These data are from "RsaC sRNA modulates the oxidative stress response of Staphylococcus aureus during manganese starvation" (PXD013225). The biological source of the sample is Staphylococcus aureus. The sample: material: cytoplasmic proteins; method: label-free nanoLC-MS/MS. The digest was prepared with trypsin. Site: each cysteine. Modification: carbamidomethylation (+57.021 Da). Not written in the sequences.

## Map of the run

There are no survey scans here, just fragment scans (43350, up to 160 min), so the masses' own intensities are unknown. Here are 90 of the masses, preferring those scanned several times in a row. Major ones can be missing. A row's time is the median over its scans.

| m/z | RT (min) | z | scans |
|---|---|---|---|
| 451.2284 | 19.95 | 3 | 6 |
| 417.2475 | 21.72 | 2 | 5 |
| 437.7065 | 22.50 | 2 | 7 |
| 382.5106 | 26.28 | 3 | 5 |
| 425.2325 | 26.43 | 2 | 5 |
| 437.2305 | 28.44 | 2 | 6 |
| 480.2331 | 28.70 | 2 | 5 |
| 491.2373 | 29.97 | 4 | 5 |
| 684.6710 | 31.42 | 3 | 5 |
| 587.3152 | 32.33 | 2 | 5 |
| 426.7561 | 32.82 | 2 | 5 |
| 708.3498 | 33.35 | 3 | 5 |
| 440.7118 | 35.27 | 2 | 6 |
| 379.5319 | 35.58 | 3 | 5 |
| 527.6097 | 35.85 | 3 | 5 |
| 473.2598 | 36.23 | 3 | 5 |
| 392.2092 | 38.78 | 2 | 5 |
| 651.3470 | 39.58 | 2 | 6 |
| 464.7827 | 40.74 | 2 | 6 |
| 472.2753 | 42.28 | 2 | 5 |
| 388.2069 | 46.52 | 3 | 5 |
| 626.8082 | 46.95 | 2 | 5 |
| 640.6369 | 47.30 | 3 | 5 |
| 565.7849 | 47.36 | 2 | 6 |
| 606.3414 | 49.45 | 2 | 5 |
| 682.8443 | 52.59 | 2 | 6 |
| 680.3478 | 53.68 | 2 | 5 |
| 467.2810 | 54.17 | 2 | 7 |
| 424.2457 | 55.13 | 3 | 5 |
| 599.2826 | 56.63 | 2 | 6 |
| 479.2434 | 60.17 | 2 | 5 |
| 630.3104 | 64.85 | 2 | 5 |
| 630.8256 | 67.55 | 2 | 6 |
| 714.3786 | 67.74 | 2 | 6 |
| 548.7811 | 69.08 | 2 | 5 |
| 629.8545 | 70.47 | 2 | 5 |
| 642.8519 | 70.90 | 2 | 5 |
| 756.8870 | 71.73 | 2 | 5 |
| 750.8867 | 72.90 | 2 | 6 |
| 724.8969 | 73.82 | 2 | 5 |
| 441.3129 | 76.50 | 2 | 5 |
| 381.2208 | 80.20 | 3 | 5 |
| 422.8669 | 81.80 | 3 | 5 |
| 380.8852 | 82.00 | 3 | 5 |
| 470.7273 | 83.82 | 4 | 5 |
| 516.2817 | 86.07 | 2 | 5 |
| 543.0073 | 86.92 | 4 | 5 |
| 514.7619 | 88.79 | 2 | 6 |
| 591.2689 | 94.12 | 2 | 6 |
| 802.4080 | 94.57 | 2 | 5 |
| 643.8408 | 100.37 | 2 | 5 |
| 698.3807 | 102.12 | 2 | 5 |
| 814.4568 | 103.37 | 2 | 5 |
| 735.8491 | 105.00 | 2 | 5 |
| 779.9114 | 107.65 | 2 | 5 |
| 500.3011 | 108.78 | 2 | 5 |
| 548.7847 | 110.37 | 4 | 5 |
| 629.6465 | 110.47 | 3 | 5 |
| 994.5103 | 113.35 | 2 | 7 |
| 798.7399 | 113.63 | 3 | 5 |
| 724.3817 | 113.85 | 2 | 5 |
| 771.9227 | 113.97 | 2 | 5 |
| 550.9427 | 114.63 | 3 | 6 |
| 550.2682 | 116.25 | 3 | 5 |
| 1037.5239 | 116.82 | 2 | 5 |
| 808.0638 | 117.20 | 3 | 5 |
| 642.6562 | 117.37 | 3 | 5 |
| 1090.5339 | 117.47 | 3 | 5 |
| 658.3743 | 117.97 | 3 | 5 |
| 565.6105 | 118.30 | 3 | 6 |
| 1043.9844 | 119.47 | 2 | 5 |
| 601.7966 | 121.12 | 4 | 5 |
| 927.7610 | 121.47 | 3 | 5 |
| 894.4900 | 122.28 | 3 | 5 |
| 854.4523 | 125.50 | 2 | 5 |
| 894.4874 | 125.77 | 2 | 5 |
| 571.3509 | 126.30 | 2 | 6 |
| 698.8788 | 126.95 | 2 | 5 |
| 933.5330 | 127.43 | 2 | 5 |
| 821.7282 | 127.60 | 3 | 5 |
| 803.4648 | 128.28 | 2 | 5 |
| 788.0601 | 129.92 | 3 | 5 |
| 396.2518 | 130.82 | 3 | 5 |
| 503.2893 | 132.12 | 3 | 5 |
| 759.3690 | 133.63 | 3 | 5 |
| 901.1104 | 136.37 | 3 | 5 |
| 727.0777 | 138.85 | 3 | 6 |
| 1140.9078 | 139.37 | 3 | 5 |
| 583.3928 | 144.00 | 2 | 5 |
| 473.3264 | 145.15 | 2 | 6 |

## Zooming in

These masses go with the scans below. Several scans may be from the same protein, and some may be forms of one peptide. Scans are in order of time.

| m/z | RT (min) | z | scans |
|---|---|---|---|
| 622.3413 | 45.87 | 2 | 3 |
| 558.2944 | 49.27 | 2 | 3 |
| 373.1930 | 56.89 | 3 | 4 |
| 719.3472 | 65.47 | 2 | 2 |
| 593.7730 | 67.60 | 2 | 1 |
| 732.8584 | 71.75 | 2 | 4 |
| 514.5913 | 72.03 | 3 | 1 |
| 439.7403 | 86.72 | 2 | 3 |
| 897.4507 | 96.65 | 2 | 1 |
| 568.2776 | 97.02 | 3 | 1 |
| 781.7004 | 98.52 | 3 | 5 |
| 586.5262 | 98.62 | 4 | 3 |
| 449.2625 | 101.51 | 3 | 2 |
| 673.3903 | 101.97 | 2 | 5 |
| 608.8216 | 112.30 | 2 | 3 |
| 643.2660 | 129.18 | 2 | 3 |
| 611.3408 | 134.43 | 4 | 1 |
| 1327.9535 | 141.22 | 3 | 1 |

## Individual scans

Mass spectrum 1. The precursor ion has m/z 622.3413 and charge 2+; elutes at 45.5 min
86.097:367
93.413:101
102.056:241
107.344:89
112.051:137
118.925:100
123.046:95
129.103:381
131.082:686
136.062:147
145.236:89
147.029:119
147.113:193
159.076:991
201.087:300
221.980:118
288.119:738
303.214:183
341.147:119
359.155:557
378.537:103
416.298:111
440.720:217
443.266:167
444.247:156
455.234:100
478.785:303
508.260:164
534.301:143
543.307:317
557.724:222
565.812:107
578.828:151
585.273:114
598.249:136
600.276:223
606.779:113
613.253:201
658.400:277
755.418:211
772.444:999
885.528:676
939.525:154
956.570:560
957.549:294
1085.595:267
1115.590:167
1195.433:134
Fragment matches:
86.097	immonium L/I
102.056	immonium E
129.103	y1-18
131.082	a2
147.113	y1
159.076	b2
201.087	int. AE
288.119	b3
303.214	y2
341.147	b4-18
359.155	b4
416.298	y3
443.266	y7^2+
478.785	y8^2+
534.301	y9-18^2+
543.307	y9^2+
578.828	y10^2+
658.400	y5
755.418	y6-17
772.444	y6
885.528	y7
956.570	y8
Match: SAEALNNQIRK
Posterior probability: 0.99
Not ruled out: none found
Source protein: Glucose-6-phosphate 1-dehydrogenase (zwf, A0A5S9I3W4)

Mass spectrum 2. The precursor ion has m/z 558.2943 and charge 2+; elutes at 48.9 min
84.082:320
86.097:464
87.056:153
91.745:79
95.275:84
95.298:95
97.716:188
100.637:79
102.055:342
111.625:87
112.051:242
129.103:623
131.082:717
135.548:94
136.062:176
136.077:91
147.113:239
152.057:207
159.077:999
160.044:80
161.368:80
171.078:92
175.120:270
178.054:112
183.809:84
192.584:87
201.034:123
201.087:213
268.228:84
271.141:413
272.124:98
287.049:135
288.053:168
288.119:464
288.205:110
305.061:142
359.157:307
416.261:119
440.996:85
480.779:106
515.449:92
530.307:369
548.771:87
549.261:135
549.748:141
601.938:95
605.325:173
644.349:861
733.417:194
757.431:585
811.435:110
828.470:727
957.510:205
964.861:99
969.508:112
Relative to scan 1, this peptide measures about 128.09 Da lighter. The peaks in common include that scan's b2, b3 and b4. Shifted by that mass: that scan's y2 to 175.120 (y1 here), y3 to 288.205 (y2 here), y5 to 530.307 (y4 here), y6 to 644.349 (y5 here), y7 to 757.431 (y6 here).
Fragment matches:
86.097	immonium L/I
87.056	immonium N
102.055	immonium E
131.082	a2
159.077	b2
175.120	y1
201.087	int. AE
272.124	int. AEA
288.119	b3
288.205	y2
359.157	b4
416.261	y3
530.307	y4
644.349	y5
757.431	y6
811.435	y7-17
828.470	y7
957.510	y8
Match: SAEALNNQIR
Posterior probability: 0.99
Not ruled out: none found
Source protein: Glucose-6-phosphate 1-dehydrogenase (zwf, A0A5S9I3W4)

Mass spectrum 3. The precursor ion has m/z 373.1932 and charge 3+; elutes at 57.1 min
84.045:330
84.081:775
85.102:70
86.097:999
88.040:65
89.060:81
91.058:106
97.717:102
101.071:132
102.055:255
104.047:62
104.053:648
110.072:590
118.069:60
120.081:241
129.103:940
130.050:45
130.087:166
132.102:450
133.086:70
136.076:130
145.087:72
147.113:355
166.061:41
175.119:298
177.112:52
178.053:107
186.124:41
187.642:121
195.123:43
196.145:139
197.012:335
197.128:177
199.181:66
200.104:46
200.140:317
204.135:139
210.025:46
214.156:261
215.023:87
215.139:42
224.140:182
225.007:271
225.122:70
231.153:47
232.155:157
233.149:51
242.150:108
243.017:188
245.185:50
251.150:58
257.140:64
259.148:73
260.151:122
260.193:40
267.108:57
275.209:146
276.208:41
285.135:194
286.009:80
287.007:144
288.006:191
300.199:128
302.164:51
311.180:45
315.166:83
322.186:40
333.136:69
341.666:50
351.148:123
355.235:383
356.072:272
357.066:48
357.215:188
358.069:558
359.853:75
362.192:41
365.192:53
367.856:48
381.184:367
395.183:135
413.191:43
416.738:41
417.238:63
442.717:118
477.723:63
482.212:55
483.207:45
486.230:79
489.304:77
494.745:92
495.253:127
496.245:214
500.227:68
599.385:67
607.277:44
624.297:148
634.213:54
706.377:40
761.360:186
Fragment matches:
84.045	immonium E-18
84.081	immonium K-17
88.040	immonium D
101.071	immonium Q
102.055	immonium E
110.072	immonium H
120.081	immonium F
129.103	y1-18
130.087	y1-17
147.113	y1
187.642	y3^2+
257.140	a2
275.209	y2
285.135	b2
395.183	b3-18
413.191	b3
477.723	b8-17^2+
482.212	b4-18
486.230	b8^2+
489.304	y4
500.227	b4
Match: HFQSEDVKK
Posterior probability: 0.99
Not ruled out: none found
Source protein: Glucose-6-phosphate 1-dehydrogenase (zwf, A0A5S9I3W4)

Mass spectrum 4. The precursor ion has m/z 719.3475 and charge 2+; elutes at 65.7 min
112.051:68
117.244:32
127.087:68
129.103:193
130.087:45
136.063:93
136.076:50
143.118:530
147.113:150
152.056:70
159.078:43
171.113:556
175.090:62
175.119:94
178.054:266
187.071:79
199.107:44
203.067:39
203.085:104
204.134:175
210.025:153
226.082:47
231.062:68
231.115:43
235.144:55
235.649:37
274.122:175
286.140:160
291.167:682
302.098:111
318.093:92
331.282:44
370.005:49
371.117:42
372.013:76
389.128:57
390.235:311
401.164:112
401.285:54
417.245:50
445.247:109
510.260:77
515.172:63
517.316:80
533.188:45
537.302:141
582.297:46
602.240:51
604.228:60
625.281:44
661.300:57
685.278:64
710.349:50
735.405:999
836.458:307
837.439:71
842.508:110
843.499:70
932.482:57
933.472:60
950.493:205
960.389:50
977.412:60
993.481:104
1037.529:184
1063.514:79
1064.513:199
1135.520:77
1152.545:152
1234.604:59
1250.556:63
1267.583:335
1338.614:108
Fragment matches:
129.103	y1-18
130.087	y1-17
143.118	a2
147.113	y1
159.078	int. AD-28
171.113	b2
187.071	int. AD
199.107	int. TP
203.067	int. DS
204.134	y2
231.062	int. DD
286.140	b3
291.167	y3
302.098	int. ADD
318.093	int. DDS
389.128	int. ADDS
390.235	y4
401.164	b4
445.247	int. PTFV
510.260	y10-18^2+
537.302	y5
602.240	b6
625.281	y12-18^2+
661.300	y13-17^2+
685.278	b7-18
710.349	p-18^2+
735.405	y7
836.458	y8
932.482	y9-18
933.472	y9-17
950.493	y9
1037.529	y10
1135.520	y11-17
1152.545	y11
1250.556	y12-17
1267.583	y12
1338.614	y13
Match: VADDSNTPTFVSGK
Posterior probability: 0.99
Not ruled out: none found
Source protein: Glucose-6-phosphate 1-dehydrogenase (zwf, A0A5S9I3W4)

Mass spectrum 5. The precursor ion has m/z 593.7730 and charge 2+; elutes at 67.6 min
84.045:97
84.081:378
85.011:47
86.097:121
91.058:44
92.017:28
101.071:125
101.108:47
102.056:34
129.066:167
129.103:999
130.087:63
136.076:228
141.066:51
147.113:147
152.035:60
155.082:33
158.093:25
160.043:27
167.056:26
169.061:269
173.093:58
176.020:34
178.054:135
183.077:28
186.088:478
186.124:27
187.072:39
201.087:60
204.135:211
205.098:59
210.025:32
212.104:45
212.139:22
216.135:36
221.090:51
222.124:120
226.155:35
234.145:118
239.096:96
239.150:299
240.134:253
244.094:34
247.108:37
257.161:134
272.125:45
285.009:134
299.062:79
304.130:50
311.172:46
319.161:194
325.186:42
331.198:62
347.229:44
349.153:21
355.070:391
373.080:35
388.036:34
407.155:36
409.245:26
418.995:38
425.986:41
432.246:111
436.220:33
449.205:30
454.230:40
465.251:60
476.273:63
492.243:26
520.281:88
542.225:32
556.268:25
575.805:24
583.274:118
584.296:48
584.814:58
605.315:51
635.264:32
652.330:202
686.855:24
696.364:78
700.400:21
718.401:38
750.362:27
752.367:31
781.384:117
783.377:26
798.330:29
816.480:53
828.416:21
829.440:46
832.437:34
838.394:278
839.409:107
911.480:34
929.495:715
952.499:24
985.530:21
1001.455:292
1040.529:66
Fragment matches:
84.045	immonium E-18
84.081	immonium K-17
86.097	immonium L/I
101.071	immonium Q
101.108	immonium K
102.056	immonium E
129.103	y1-18
130.087	y1-17
136.076	immonium Y
147.113	y1
158.093	a2
169.061	b2-17
186.088	b2
186.124	y2-18
204.135	y2
244.094	int. GEG
319.161	y3
349.153	b3
407.155	int. YGEG
432.246	y4
449.205	int. GYID
652.330	y6
838.394	y8
1001.455	y9
Match: GQYGEGYIDGK
Posterior probability: 0.99
Not ruled out: none found
Source protein: Glucose-6-phosphate 1-dehydrogenase (zwf, A0A5S9I3W4)
Further peaks fit a co-eluting peptide: KQPNLEEISK, 2+, precursor 593.33. Ions: y2 234.145, b2 257.161, y3 347.229, y4 476.273, y5 605.315, y6 718.401, y7 832.437, y8 929.495

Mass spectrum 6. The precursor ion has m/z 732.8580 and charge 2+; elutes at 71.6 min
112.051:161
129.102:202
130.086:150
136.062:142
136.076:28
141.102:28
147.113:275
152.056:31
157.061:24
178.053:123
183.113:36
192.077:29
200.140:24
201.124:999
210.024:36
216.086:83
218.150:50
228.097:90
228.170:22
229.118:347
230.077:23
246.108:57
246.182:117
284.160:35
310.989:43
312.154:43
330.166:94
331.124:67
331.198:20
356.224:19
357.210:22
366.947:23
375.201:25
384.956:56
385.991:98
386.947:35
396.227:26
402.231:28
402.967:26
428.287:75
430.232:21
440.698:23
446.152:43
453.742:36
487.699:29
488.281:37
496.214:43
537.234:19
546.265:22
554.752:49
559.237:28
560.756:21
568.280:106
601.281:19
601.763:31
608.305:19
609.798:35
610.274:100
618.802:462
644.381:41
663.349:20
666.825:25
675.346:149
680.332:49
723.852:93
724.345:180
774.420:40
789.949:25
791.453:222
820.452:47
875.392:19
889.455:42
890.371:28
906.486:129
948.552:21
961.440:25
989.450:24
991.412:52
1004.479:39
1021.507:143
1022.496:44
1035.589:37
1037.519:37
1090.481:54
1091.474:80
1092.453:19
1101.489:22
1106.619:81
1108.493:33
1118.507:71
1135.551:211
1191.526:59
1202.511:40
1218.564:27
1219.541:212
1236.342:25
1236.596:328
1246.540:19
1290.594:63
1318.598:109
Fragment matches:
129.102	y1-18
130.086	y1-17
147.113	y1
201.124	a2
228.170	y2-18
229.118	b2
230.077	int. ND
246.182	y2
312.154	b3-18
330.166	b3
331.124	int. TND
357.210	y3-17
396.227	y6^2+
446.152	int. TNDD
453.742	y7^2+
488.281	y4
537.234	b9-18^2+
559.237	b5
568.280	y9^2+
601.763	b10-17^2+
609.798	y10-18^2+
610.274	b10^2+
618.802	y10^2+
644.381	y5
666.825	y11-17^2+
675.346	y11^2+
723.852	p-18^2+
724.345	p-17^2+
774.420	y6-17
791.453	y6
889.455	y7-17
906.486	y7
1004.479	y8-17
1021.507	y8
1091.474	b9
1135.551	y9
1202.511	b10-17
1219.541	b10
1236.596	y10
1318.598	b11
Match: DITNDDFRNQVK
Posterior probability: 0.99
Not ruled out: none found
Source protein: Glucose-6-phosphate 1-dehydrogenase (zwf, A0A5S9I3W4)

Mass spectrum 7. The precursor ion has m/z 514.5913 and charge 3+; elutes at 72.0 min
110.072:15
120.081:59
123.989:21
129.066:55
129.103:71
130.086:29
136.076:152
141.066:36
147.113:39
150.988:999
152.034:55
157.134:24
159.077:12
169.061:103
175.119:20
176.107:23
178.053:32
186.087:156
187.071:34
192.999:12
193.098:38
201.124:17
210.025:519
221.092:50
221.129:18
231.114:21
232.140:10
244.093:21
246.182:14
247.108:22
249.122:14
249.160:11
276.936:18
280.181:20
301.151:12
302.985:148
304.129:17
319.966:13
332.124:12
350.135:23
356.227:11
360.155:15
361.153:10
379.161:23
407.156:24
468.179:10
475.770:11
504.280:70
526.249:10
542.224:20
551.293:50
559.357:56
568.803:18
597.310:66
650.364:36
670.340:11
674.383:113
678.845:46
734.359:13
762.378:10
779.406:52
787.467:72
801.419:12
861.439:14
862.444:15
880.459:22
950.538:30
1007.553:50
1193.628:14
Against scan 5, the neutral mass is about 355.22 Da heavier. The peaks in common include scan 5's b2 and y1. Moved by the same mass: that scan's y2 to 559.357 (y5 here), y3 to 674.383 (y6 here), y4 to 787.467 (y7 here), y6 to 1007.553 (y9 here), y8 to 1193.628 (y11 here).
Fragment matches:
129.103	y1-18
130.086	y1-17
136.076	immonium Y
147.113	y1
169.061	b2-17
186.087	b2
244.093	int. GEG
246.182	y2
280.181	y5^2+
301.151	int. DGK
332.124	b3-17
350.135	int. YGE
356.227	y3-18
407.156	int. YGEG
475.770	y8^2+
504.280	y9^2+
559.357	y5
568.803	y10^2+
597.310	y11^2+
674.383	y6
678.845	y12^2+
734.359	y13-17^2+
787.467	y7
950.538	y8
1007.553	y9
1193.628	y11
Match: GQYGEGYIDGKQVK
Posterior probability: 0.99
Not ruled out: none found
Source protein: Glucose-6-phosphate 1-dehydrogenase (zwf, A0A5S9I3W4)

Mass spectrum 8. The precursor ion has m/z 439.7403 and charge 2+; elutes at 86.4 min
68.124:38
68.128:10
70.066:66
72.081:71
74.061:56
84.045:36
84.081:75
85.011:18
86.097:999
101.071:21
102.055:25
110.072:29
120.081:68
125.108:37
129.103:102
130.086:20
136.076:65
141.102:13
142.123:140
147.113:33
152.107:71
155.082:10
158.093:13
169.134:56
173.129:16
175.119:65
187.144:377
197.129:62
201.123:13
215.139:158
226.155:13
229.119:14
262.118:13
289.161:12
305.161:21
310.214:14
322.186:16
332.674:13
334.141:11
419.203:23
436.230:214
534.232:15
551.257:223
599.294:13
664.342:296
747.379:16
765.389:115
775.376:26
Fragment matches:
74.061	immonium T
86.097	immonium L/I
120.081	immonium F
158.093	y1-17
175.119	y1
187.144	a2
197.129	b2-18
201.123	int. ID-28
215.139	b2
229.119	int. ID
262.118	int. NF
305.161	y2-17
310.214	b3-18
322.186	y2
332.674	y5^2+
419.203	y3-17
436.230	y3
534.232	y4-17
551.257	y4
664.342	y5
747.379	y6-18
765.389	y6
Match: LTIDNFR
Posterior probability: 0.99
Not ruled out: none found
Source protein: Glucose-6-phosphate 1-dehydrogenase (zwf, A0A5S9I3W4)

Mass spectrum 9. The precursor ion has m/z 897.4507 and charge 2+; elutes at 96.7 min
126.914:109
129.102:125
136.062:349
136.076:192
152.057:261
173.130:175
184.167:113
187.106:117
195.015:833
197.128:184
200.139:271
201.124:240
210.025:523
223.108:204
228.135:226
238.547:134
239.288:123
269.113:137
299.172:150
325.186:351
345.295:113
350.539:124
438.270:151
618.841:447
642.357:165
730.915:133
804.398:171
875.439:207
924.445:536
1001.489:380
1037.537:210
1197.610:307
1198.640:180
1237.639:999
Fragment matches:
136.076	immonium Y
269.113	y2
642.357	b6
1001.489	b9
1197.610	b11
Match: KNTQGIETEPVQLSYS
Posterior probability: 0.90
Not ruled out: none found
Source protein: Glucose-6-phosphate 1-dehydrogenase (zwf, A0A5S9I3W4)

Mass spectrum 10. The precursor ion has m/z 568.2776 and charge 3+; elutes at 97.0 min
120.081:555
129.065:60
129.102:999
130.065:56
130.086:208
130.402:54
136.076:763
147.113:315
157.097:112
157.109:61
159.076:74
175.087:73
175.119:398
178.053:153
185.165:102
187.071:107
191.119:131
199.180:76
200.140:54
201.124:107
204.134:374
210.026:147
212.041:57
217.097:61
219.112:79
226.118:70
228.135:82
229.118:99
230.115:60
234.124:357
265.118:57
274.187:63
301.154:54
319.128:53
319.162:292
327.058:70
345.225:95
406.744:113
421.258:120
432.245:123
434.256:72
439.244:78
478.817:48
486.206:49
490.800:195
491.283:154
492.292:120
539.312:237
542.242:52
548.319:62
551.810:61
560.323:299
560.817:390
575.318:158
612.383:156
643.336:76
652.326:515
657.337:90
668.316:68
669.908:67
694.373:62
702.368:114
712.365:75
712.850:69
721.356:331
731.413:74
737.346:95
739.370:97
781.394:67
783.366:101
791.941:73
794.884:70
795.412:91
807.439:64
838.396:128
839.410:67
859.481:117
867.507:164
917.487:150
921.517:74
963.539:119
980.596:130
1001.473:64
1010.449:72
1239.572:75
Relative to scan 5, the neutral mass is about 516.28 Da heavier. Recurring here: that scan's y1, y2, y3, y4, y6 and y8. Moved by the same mass: scan 5's b2 to 702.368 (b6 here).
Fragment matches:
120.081	immonium F
129.102	y1-18
130.086	y1-17
136.076	immonium Y
147.113	y1
204.134	y2
234.124	a2
301.154	y3-18
319.162	y3
432.245	y4
652.326	y6
702.368	b6
712.850	y13-17^2+
721.356	y13^2+
794.884	y14^2+
838.396	y8
Match: NFVRGQYGEGYIDGK
Posterior probability: 0.99
Not ruled out: none found
Source protein: Glucose-6-phosphate 1-dehydrogenase (zwf, A0A5S9I3W4)

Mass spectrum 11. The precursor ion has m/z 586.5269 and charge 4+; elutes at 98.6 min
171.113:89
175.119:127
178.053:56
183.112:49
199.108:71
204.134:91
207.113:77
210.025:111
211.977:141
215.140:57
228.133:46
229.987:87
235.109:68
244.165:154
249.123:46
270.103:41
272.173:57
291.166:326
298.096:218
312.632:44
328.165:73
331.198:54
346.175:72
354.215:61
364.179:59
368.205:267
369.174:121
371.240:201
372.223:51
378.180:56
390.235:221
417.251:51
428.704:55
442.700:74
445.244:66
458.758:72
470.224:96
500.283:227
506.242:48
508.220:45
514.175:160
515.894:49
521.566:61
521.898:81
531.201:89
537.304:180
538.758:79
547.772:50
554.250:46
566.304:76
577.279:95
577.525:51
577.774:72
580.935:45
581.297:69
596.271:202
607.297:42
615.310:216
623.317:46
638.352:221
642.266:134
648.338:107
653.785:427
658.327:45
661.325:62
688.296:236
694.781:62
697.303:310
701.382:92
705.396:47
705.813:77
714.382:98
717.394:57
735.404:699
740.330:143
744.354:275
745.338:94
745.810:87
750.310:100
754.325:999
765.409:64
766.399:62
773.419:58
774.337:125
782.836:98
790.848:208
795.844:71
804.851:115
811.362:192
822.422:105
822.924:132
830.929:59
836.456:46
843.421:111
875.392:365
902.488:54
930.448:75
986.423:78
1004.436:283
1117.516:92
Relative to scan 4, the neutral mass is about 905.40 Da heavier. Shared peaks include that scan's y2, y3, y4, y5, y7 and y8.
Fragment matches:
171.113	int. VA
199.108	int. TP
204.134	y2
207.113	a2
235.109	b2
249.123	int. TF
291.166	y3
328.165	int. PTF-18
346.175	int. PTF
368.205	y7^2+
372.223	y4-18
390.235	y4
445.244	int. PTFV
506.242	b4
537.304	y5
538.758	b9^2+
596.271	b10^2+
638.352	y6
653.785	b11^2+
688.296	b12-18^2+
697.303	b12^2+
717.394	y7-18
735.404	y7
745.810	b13-17^2+
750.310	b6
754.325	b13^2+
795.844	b14-18^2+
804.851	b14^2+
836.456	y8
Match: AYRDEDRVADDSNTPTFVSGK
Posterior probability: 0.99
Not ruled out: none found
Source protein: Glucose-6-phosphate 1-dehydrogenase (zwf, A0A5S9I3W4)
Further peaks fit a co-eluting peptide: HCSEKIEMEDEPVR, 3+, precursor 586.93. Ions: y1 175.119, b2 298.096, y3 371.240, y4 500.283, b4 514.175, y5 615.310, b5 642.266, y6 744.354, y7 875.392, y8 1004.436, y9 1117.516

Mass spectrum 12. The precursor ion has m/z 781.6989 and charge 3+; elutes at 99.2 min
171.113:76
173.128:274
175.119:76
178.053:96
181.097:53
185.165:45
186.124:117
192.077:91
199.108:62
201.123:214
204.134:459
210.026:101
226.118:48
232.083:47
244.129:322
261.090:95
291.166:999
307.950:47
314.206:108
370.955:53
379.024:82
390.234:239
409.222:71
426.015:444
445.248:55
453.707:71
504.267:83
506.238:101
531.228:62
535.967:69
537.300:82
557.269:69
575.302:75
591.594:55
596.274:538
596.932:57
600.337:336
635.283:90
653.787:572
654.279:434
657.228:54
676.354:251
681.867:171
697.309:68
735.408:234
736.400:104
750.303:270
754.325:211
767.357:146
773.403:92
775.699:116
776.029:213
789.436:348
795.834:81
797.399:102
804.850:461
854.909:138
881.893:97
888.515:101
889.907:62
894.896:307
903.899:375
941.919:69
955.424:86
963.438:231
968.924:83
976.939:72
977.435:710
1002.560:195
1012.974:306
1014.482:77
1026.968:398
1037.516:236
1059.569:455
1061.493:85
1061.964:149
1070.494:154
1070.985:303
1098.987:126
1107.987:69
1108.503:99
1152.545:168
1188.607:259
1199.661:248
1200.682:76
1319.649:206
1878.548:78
The same neutral mass as scan 11, at another charge. The peaks in common include that scan's b12^2+, b13^2+, b14^2+, y2, y3, y4, y5 and y7.
Fragment matches:
171.113	int. VA
181.097	int. TP-18
186.124	y2-18
199.108	int. TP
204.134	y2
226.118	int. VSG-18
244.129	int. VSG
291.166	y3
390.234	y4
445.248	int. PTFV
453.707	b7^2+
506.238	b4
537.300	y5
596.274	b10^2+
635.283	b5
653.787	b11^2+
697.309	b12^2+
735.408	y7
750.303	b6
754.325	b13^2+
775.699	p-18^3+
776.029	p-17^3+
795.834	b14-18^2+
797.399	y15^2+
804.850	b14^2+
854.909	y16^2+
894.896	b16-18^2+
903.899	b16^2+
968.924	b17-17^2+
976.939	y18^2+
977.435	b17^2+
1026.968	b18^2+
1037.516	y10
1061.493	b19-18^2+
1061.964	b19-17^2+
1070.494	b19^2+
1098.987	b20^2+
1152.545	y11
Match: AYRDEDRVADDSNTPTFVSGK
Posterior probability: 0.99
Not ruled out: none found
Source protein: Glucose-6-phosphate 1-dehydrogenase (zwf, A0A5S9I3W4)

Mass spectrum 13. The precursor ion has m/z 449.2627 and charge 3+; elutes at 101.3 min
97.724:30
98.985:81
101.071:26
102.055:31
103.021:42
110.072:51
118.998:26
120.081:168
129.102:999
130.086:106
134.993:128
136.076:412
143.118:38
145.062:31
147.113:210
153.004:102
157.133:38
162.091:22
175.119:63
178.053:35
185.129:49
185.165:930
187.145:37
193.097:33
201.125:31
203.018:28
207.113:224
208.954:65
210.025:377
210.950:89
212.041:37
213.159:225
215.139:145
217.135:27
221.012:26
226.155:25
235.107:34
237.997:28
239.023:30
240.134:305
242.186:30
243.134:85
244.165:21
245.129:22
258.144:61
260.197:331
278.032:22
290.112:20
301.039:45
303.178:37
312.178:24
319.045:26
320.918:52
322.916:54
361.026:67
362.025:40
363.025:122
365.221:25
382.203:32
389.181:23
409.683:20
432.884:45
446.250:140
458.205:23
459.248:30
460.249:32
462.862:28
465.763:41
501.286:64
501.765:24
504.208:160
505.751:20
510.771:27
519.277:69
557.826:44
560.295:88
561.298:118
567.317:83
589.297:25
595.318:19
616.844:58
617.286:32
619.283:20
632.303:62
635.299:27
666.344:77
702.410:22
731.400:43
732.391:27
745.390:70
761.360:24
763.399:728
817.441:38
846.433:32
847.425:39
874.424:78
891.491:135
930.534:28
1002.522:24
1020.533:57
Fragment matches:
102.055	immonium E
120.081	immonium F
129.102	y1-18
130.086	y1-17
147.113	y1
185.165	a2
213.159	b2
242.186	y2-18
260.197	y2
382.203	y7^2+
389.181	int. PFGS
446.250	y8^2+
501.765	y9-18^2+
504.208	int. PFGSD
510.771	y9^2+
519.277	y5
567.317	y10^2+
616.844	y11^2+
666.344	y6
745.390	y7-18
763.399	y7
891.491	y8
1002.522	y9-18
1020.533	y9
Match: LVIEKPFGSDLK
Posterior probability: 0.99
Not ruled out: none found
Source protein: Glucose-6-phosphate 1-dehydrogenase (zwf, A0A5S9I3W4)

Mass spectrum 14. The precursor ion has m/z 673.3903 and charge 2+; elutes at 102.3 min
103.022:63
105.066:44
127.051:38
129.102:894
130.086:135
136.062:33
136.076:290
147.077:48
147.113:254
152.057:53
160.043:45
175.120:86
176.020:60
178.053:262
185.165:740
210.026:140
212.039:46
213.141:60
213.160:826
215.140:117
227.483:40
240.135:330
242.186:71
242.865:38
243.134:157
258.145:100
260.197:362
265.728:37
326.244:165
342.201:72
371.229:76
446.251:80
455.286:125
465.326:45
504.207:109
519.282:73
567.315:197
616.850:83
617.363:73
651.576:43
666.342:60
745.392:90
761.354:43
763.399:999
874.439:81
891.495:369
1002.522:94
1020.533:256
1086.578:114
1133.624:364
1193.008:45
Same neutral mass as scan 13, at another charge. The peaks in common include scan 13's y5, y6, y7, y8, y8^2+, y9, y10^2+ and y11^2+.
Fragment matches:
129.102	y1-18
130.086	y1-17
147.113	y1
185.165	a2
213.160	b2
215.140	int. IE-28
240.135	int. EK-18
242.186	y2-18
243.134	int. IE
258.145	int. EK
260.197	y2
326.244	b3
342.201	int. VIE
371.229	int. IEK
446.251	y8^2+
455.286	b4
504.207	int. PFGSD
519.282	y5
567.315	y10^2+
616.850	y11^2+
666.342	y6
745.392	y7-18
763.399	y7
891.495	y8
1002.522	y9-18
1020.533	y9
1086.578	b10
1133.624	y10
Match: LVIEKPFGSDLK
Posterior probability: 0.99
Not ruled out: none found
Source protein: Glucose-6-phosphate 1-dehydrogenase (zwf, A0A5S9I3W4)

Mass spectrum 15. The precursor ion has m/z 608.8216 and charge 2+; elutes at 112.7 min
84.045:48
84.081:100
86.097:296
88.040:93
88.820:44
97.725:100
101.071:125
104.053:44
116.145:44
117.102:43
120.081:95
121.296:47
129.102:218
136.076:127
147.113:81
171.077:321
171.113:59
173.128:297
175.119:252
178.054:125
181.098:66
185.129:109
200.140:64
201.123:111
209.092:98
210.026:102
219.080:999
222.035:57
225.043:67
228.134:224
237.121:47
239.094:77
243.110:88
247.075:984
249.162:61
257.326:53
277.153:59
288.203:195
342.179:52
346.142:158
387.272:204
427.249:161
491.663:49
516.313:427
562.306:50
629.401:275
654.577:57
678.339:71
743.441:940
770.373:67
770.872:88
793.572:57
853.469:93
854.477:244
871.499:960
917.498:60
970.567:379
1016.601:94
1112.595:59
Fragment matches:
84.045	immonium E-18
86.097	immonium L/I
88.040	a1
101.071	immonium Q
104.053	immonium M
175.119	y1
200.140	int. VQ-28
219.080	a2
228.134	int. VQ
243.110	int. QN
247.075	b2
288.203	y2
342.179	int. VQN
346.142	b3
387.272	y3
427.249	y7-18^2+
516.313	y4
629.401	y5
743.441	y6
854.477	y7-17
871.499	y7
970.567	y8
Match: DMVQNIEVLR
Posterior probability: 0.99
Not ruled out: none found
Source protein: Glucose-6-phosphate 1-dehydrogenase (zwf, A0A5S9I3W4)

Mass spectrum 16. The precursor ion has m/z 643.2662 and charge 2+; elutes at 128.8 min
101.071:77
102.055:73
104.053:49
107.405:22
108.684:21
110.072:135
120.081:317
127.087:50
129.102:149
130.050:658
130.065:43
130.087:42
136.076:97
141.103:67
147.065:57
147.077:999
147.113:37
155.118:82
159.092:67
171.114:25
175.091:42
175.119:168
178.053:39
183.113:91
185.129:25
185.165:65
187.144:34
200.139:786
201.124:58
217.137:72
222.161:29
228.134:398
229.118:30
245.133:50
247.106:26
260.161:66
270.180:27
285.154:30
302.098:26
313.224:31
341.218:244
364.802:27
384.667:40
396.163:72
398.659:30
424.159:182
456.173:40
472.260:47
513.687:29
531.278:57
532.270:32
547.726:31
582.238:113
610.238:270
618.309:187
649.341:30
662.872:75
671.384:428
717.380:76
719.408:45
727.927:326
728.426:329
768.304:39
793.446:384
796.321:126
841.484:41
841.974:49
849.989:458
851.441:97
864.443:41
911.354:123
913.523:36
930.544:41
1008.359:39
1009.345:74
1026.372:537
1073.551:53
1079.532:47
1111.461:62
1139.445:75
Fragment matches:
101.071	immonium Q
110.072	immonium H
130.050	y1-17
147.077	y1
159.092	immonium W
260.161	y2
396.163	a4
398.659	b6^2+
424.159	b4
456.173	b7^2+
513.687	b8^2+
610.238	b5
796.321	b6
911.354	b7
1008.359	b8-18
1009.345	b8-17
1026.372	b8
1111.461	a9
1139.445	b9
Match: DGNHWWDDIQ
Posterior probability: 0.99
Not ruled out: none found
Source protein: Glucose-6-phosphate 1-dehydrogenase (zwf, A0A5S9I3W4)

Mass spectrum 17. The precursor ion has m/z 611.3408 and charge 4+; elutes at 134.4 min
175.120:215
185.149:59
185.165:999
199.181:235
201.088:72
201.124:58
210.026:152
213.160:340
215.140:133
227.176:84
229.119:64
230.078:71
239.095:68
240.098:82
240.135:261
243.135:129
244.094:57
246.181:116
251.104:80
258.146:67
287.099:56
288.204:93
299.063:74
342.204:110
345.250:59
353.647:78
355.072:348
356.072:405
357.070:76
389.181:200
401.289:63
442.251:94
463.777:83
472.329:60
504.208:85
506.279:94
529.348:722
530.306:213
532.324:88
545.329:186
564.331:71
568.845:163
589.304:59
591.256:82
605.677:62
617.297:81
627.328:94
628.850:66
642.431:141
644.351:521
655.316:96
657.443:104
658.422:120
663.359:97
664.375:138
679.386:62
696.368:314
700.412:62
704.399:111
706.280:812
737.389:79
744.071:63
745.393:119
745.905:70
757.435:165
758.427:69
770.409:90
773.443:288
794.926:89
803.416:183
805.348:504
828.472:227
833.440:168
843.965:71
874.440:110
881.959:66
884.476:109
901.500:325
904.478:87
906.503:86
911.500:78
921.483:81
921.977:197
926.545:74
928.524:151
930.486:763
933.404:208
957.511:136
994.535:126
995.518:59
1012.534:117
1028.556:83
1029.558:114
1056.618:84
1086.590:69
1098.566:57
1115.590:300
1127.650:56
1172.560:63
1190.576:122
Relative to scan 13, the neutral mass is about 1096.57 Da heavier. Shared peaks include scan 13's b2. Shifted by that mass, divided by the ion's charge: that scan's y7^2+ to 930.486 (y17^2+ here), y8^2+ to 994.535 (y18^2+ here).
Fragment matches:
175.120	y1
185.165	a2
213.160	b2
288.204	y2
342.204	int. VIE
389.181	int. PFGS
504.208	int. PFGSD
530.306	y4
617.297	int. PFGSDL
627.328	y5-17
644.351	y5
663.359	y18^3+
744.071	y20^3+
757.435	y6
828.472	y7
881.959	y16^2+
921.483	y17-18^2+
921.977	y17-17^2+
930.486	y17^2+
957.511	y8
994.535	y18^2+
1028.556	y9
1086.590	b10
1098.566	y10-17
1115.590	y10
Match: LVIEKPFGSDLKSAEALNNQIR
Posterior probability: 0.99
Not ruled out: none found
Source protein: Glucose-6-phosphate 1-dehydrogenase (zwf, A0A5S9I3W4)

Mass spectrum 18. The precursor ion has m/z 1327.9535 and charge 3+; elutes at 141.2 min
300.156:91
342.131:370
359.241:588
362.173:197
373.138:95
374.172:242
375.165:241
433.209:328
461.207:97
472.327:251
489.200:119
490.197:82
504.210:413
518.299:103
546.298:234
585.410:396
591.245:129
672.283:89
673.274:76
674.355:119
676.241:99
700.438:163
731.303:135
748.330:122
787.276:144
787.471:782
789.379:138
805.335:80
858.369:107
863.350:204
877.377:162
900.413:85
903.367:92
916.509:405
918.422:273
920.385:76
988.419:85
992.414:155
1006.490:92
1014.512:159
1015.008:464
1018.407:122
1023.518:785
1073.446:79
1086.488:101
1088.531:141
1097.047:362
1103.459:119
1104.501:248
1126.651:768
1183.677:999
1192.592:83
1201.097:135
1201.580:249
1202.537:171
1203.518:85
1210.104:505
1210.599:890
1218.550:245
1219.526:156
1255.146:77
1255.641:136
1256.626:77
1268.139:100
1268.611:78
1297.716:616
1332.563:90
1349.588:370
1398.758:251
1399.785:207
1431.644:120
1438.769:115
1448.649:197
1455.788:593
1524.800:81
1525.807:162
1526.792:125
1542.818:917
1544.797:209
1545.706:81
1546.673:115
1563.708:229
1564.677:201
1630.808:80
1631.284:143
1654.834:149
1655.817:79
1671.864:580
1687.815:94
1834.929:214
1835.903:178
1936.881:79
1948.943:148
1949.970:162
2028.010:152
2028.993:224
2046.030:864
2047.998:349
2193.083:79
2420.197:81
Fragment matches:
300.156	int. DAI
342.131	int. DPE
359.241	y3
362.173	b3
373.138	int. QDE
374.172	int. PEF
375.165	int. PNY
433.209	b4
472.327	y4
489.200	int. DPEF
504.210	int. PNYE
518.299	a5
546.298	b5
585.410	y5
591.245	int. PNYES
674.355	b6
700.438	y6
748.330	int. PEFPNY
787.471	y7
789.379	b7
900.413	b8-18
916.509	y8
918.422	b8
1014.512	y19-18^2+
1015.008	y19-17^2+
1023.518	y19^2+
1086.488	b9-18
1088.531	y20-17^2+
1097.047	y20^2+
1104.501	b9
1126.651	y10
1183.677	y11
1201.097	y22-18^2+
1201.580	y22-17^2+
1210.104	y22^2+
1210.599	y22^2+ M+1
1218.550	b10
1297.716	y12
1332.563	b11-17
1349.588	b11
1398.758	y13
1431.644	b12-17
1438.769	y14-17
1448.649	b12
1455.788	y14
1524.800	y15-18
1525.807	y15-17
1542.818	y15
1546.673	b13-17
1654.834	y16-17
1671.864	y16
1834.929	y17
1948.943	y18
2028.010	y19-18
2028.993	y19-17
2046.030	y19
2193.083	y20
Match: FVDAIQDEWNMVDPEFPNYESGTNGPLESDLLLAR
Posterior probability: 0.99
Not ruled out: none found
Source protein: Glucose-6-phosphate 1-dehydrogenase (zwf, A0A5S9I3W4)

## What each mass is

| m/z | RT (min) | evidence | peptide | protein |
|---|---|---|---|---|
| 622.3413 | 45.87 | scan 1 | SAEALNNQIRK | zwf |
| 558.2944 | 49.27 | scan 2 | SAEALNNQIR | zwf |
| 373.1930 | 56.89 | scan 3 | HFQSEDVKK | zwf |
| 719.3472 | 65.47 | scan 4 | VADDSNTPTFVSGK | zwf |
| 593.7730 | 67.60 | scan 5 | GQYGEGYIDGK | zwf |
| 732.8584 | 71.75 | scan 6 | DITNDDFRNQVK | zwf |
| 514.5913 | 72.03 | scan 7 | GQYGEGYIDGKQVK | zwf |
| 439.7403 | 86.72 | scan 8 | LTIDNFR | zwf |
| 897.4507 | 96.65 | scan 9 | KNTQGIETEPVQLSYS | zwf |
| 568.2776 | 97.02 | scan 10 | NFVRGQYGEGYIDGK | zwf |
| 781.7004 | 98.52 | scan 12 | AYRDEDRVADDSNTPTFVSGK | zwf |
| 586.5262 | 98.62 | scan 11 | AYRDEDRVADDSNTPTFVSGK | zwf |
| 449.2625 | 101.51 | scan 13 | LVIEKPFGSDLK | zwf |
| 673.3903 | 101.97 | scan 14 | LVIEKPFGSDLK | zwf |
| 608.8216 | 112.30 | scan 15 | DMVQNIEVLR | zwf |
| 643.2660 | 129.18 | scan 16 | DGNHWWDDIQ | zwf |
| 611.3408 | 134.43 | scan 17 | LVIEKPFGSDLKSAEALNNQIR | zwf |
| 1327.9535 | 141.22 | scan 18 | FVDAIQDEWNMVDPEFPNYESGTNGPLESDLLLAR | zwf |

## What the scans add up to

- Scans 1, 2, 3, 4, 5, 6, 7, 8, 9, 10, 11, 12, 13, 14, 15, 16, 17 and 18: 16 peptides of Glucose-6-phosphate 1-dehydrogenase (zwf, A0A5S9I3W4). These scans cover residues 52-63, 148-170, 187-196, 278-332, 395-410 and 450-494 of its 494 residues.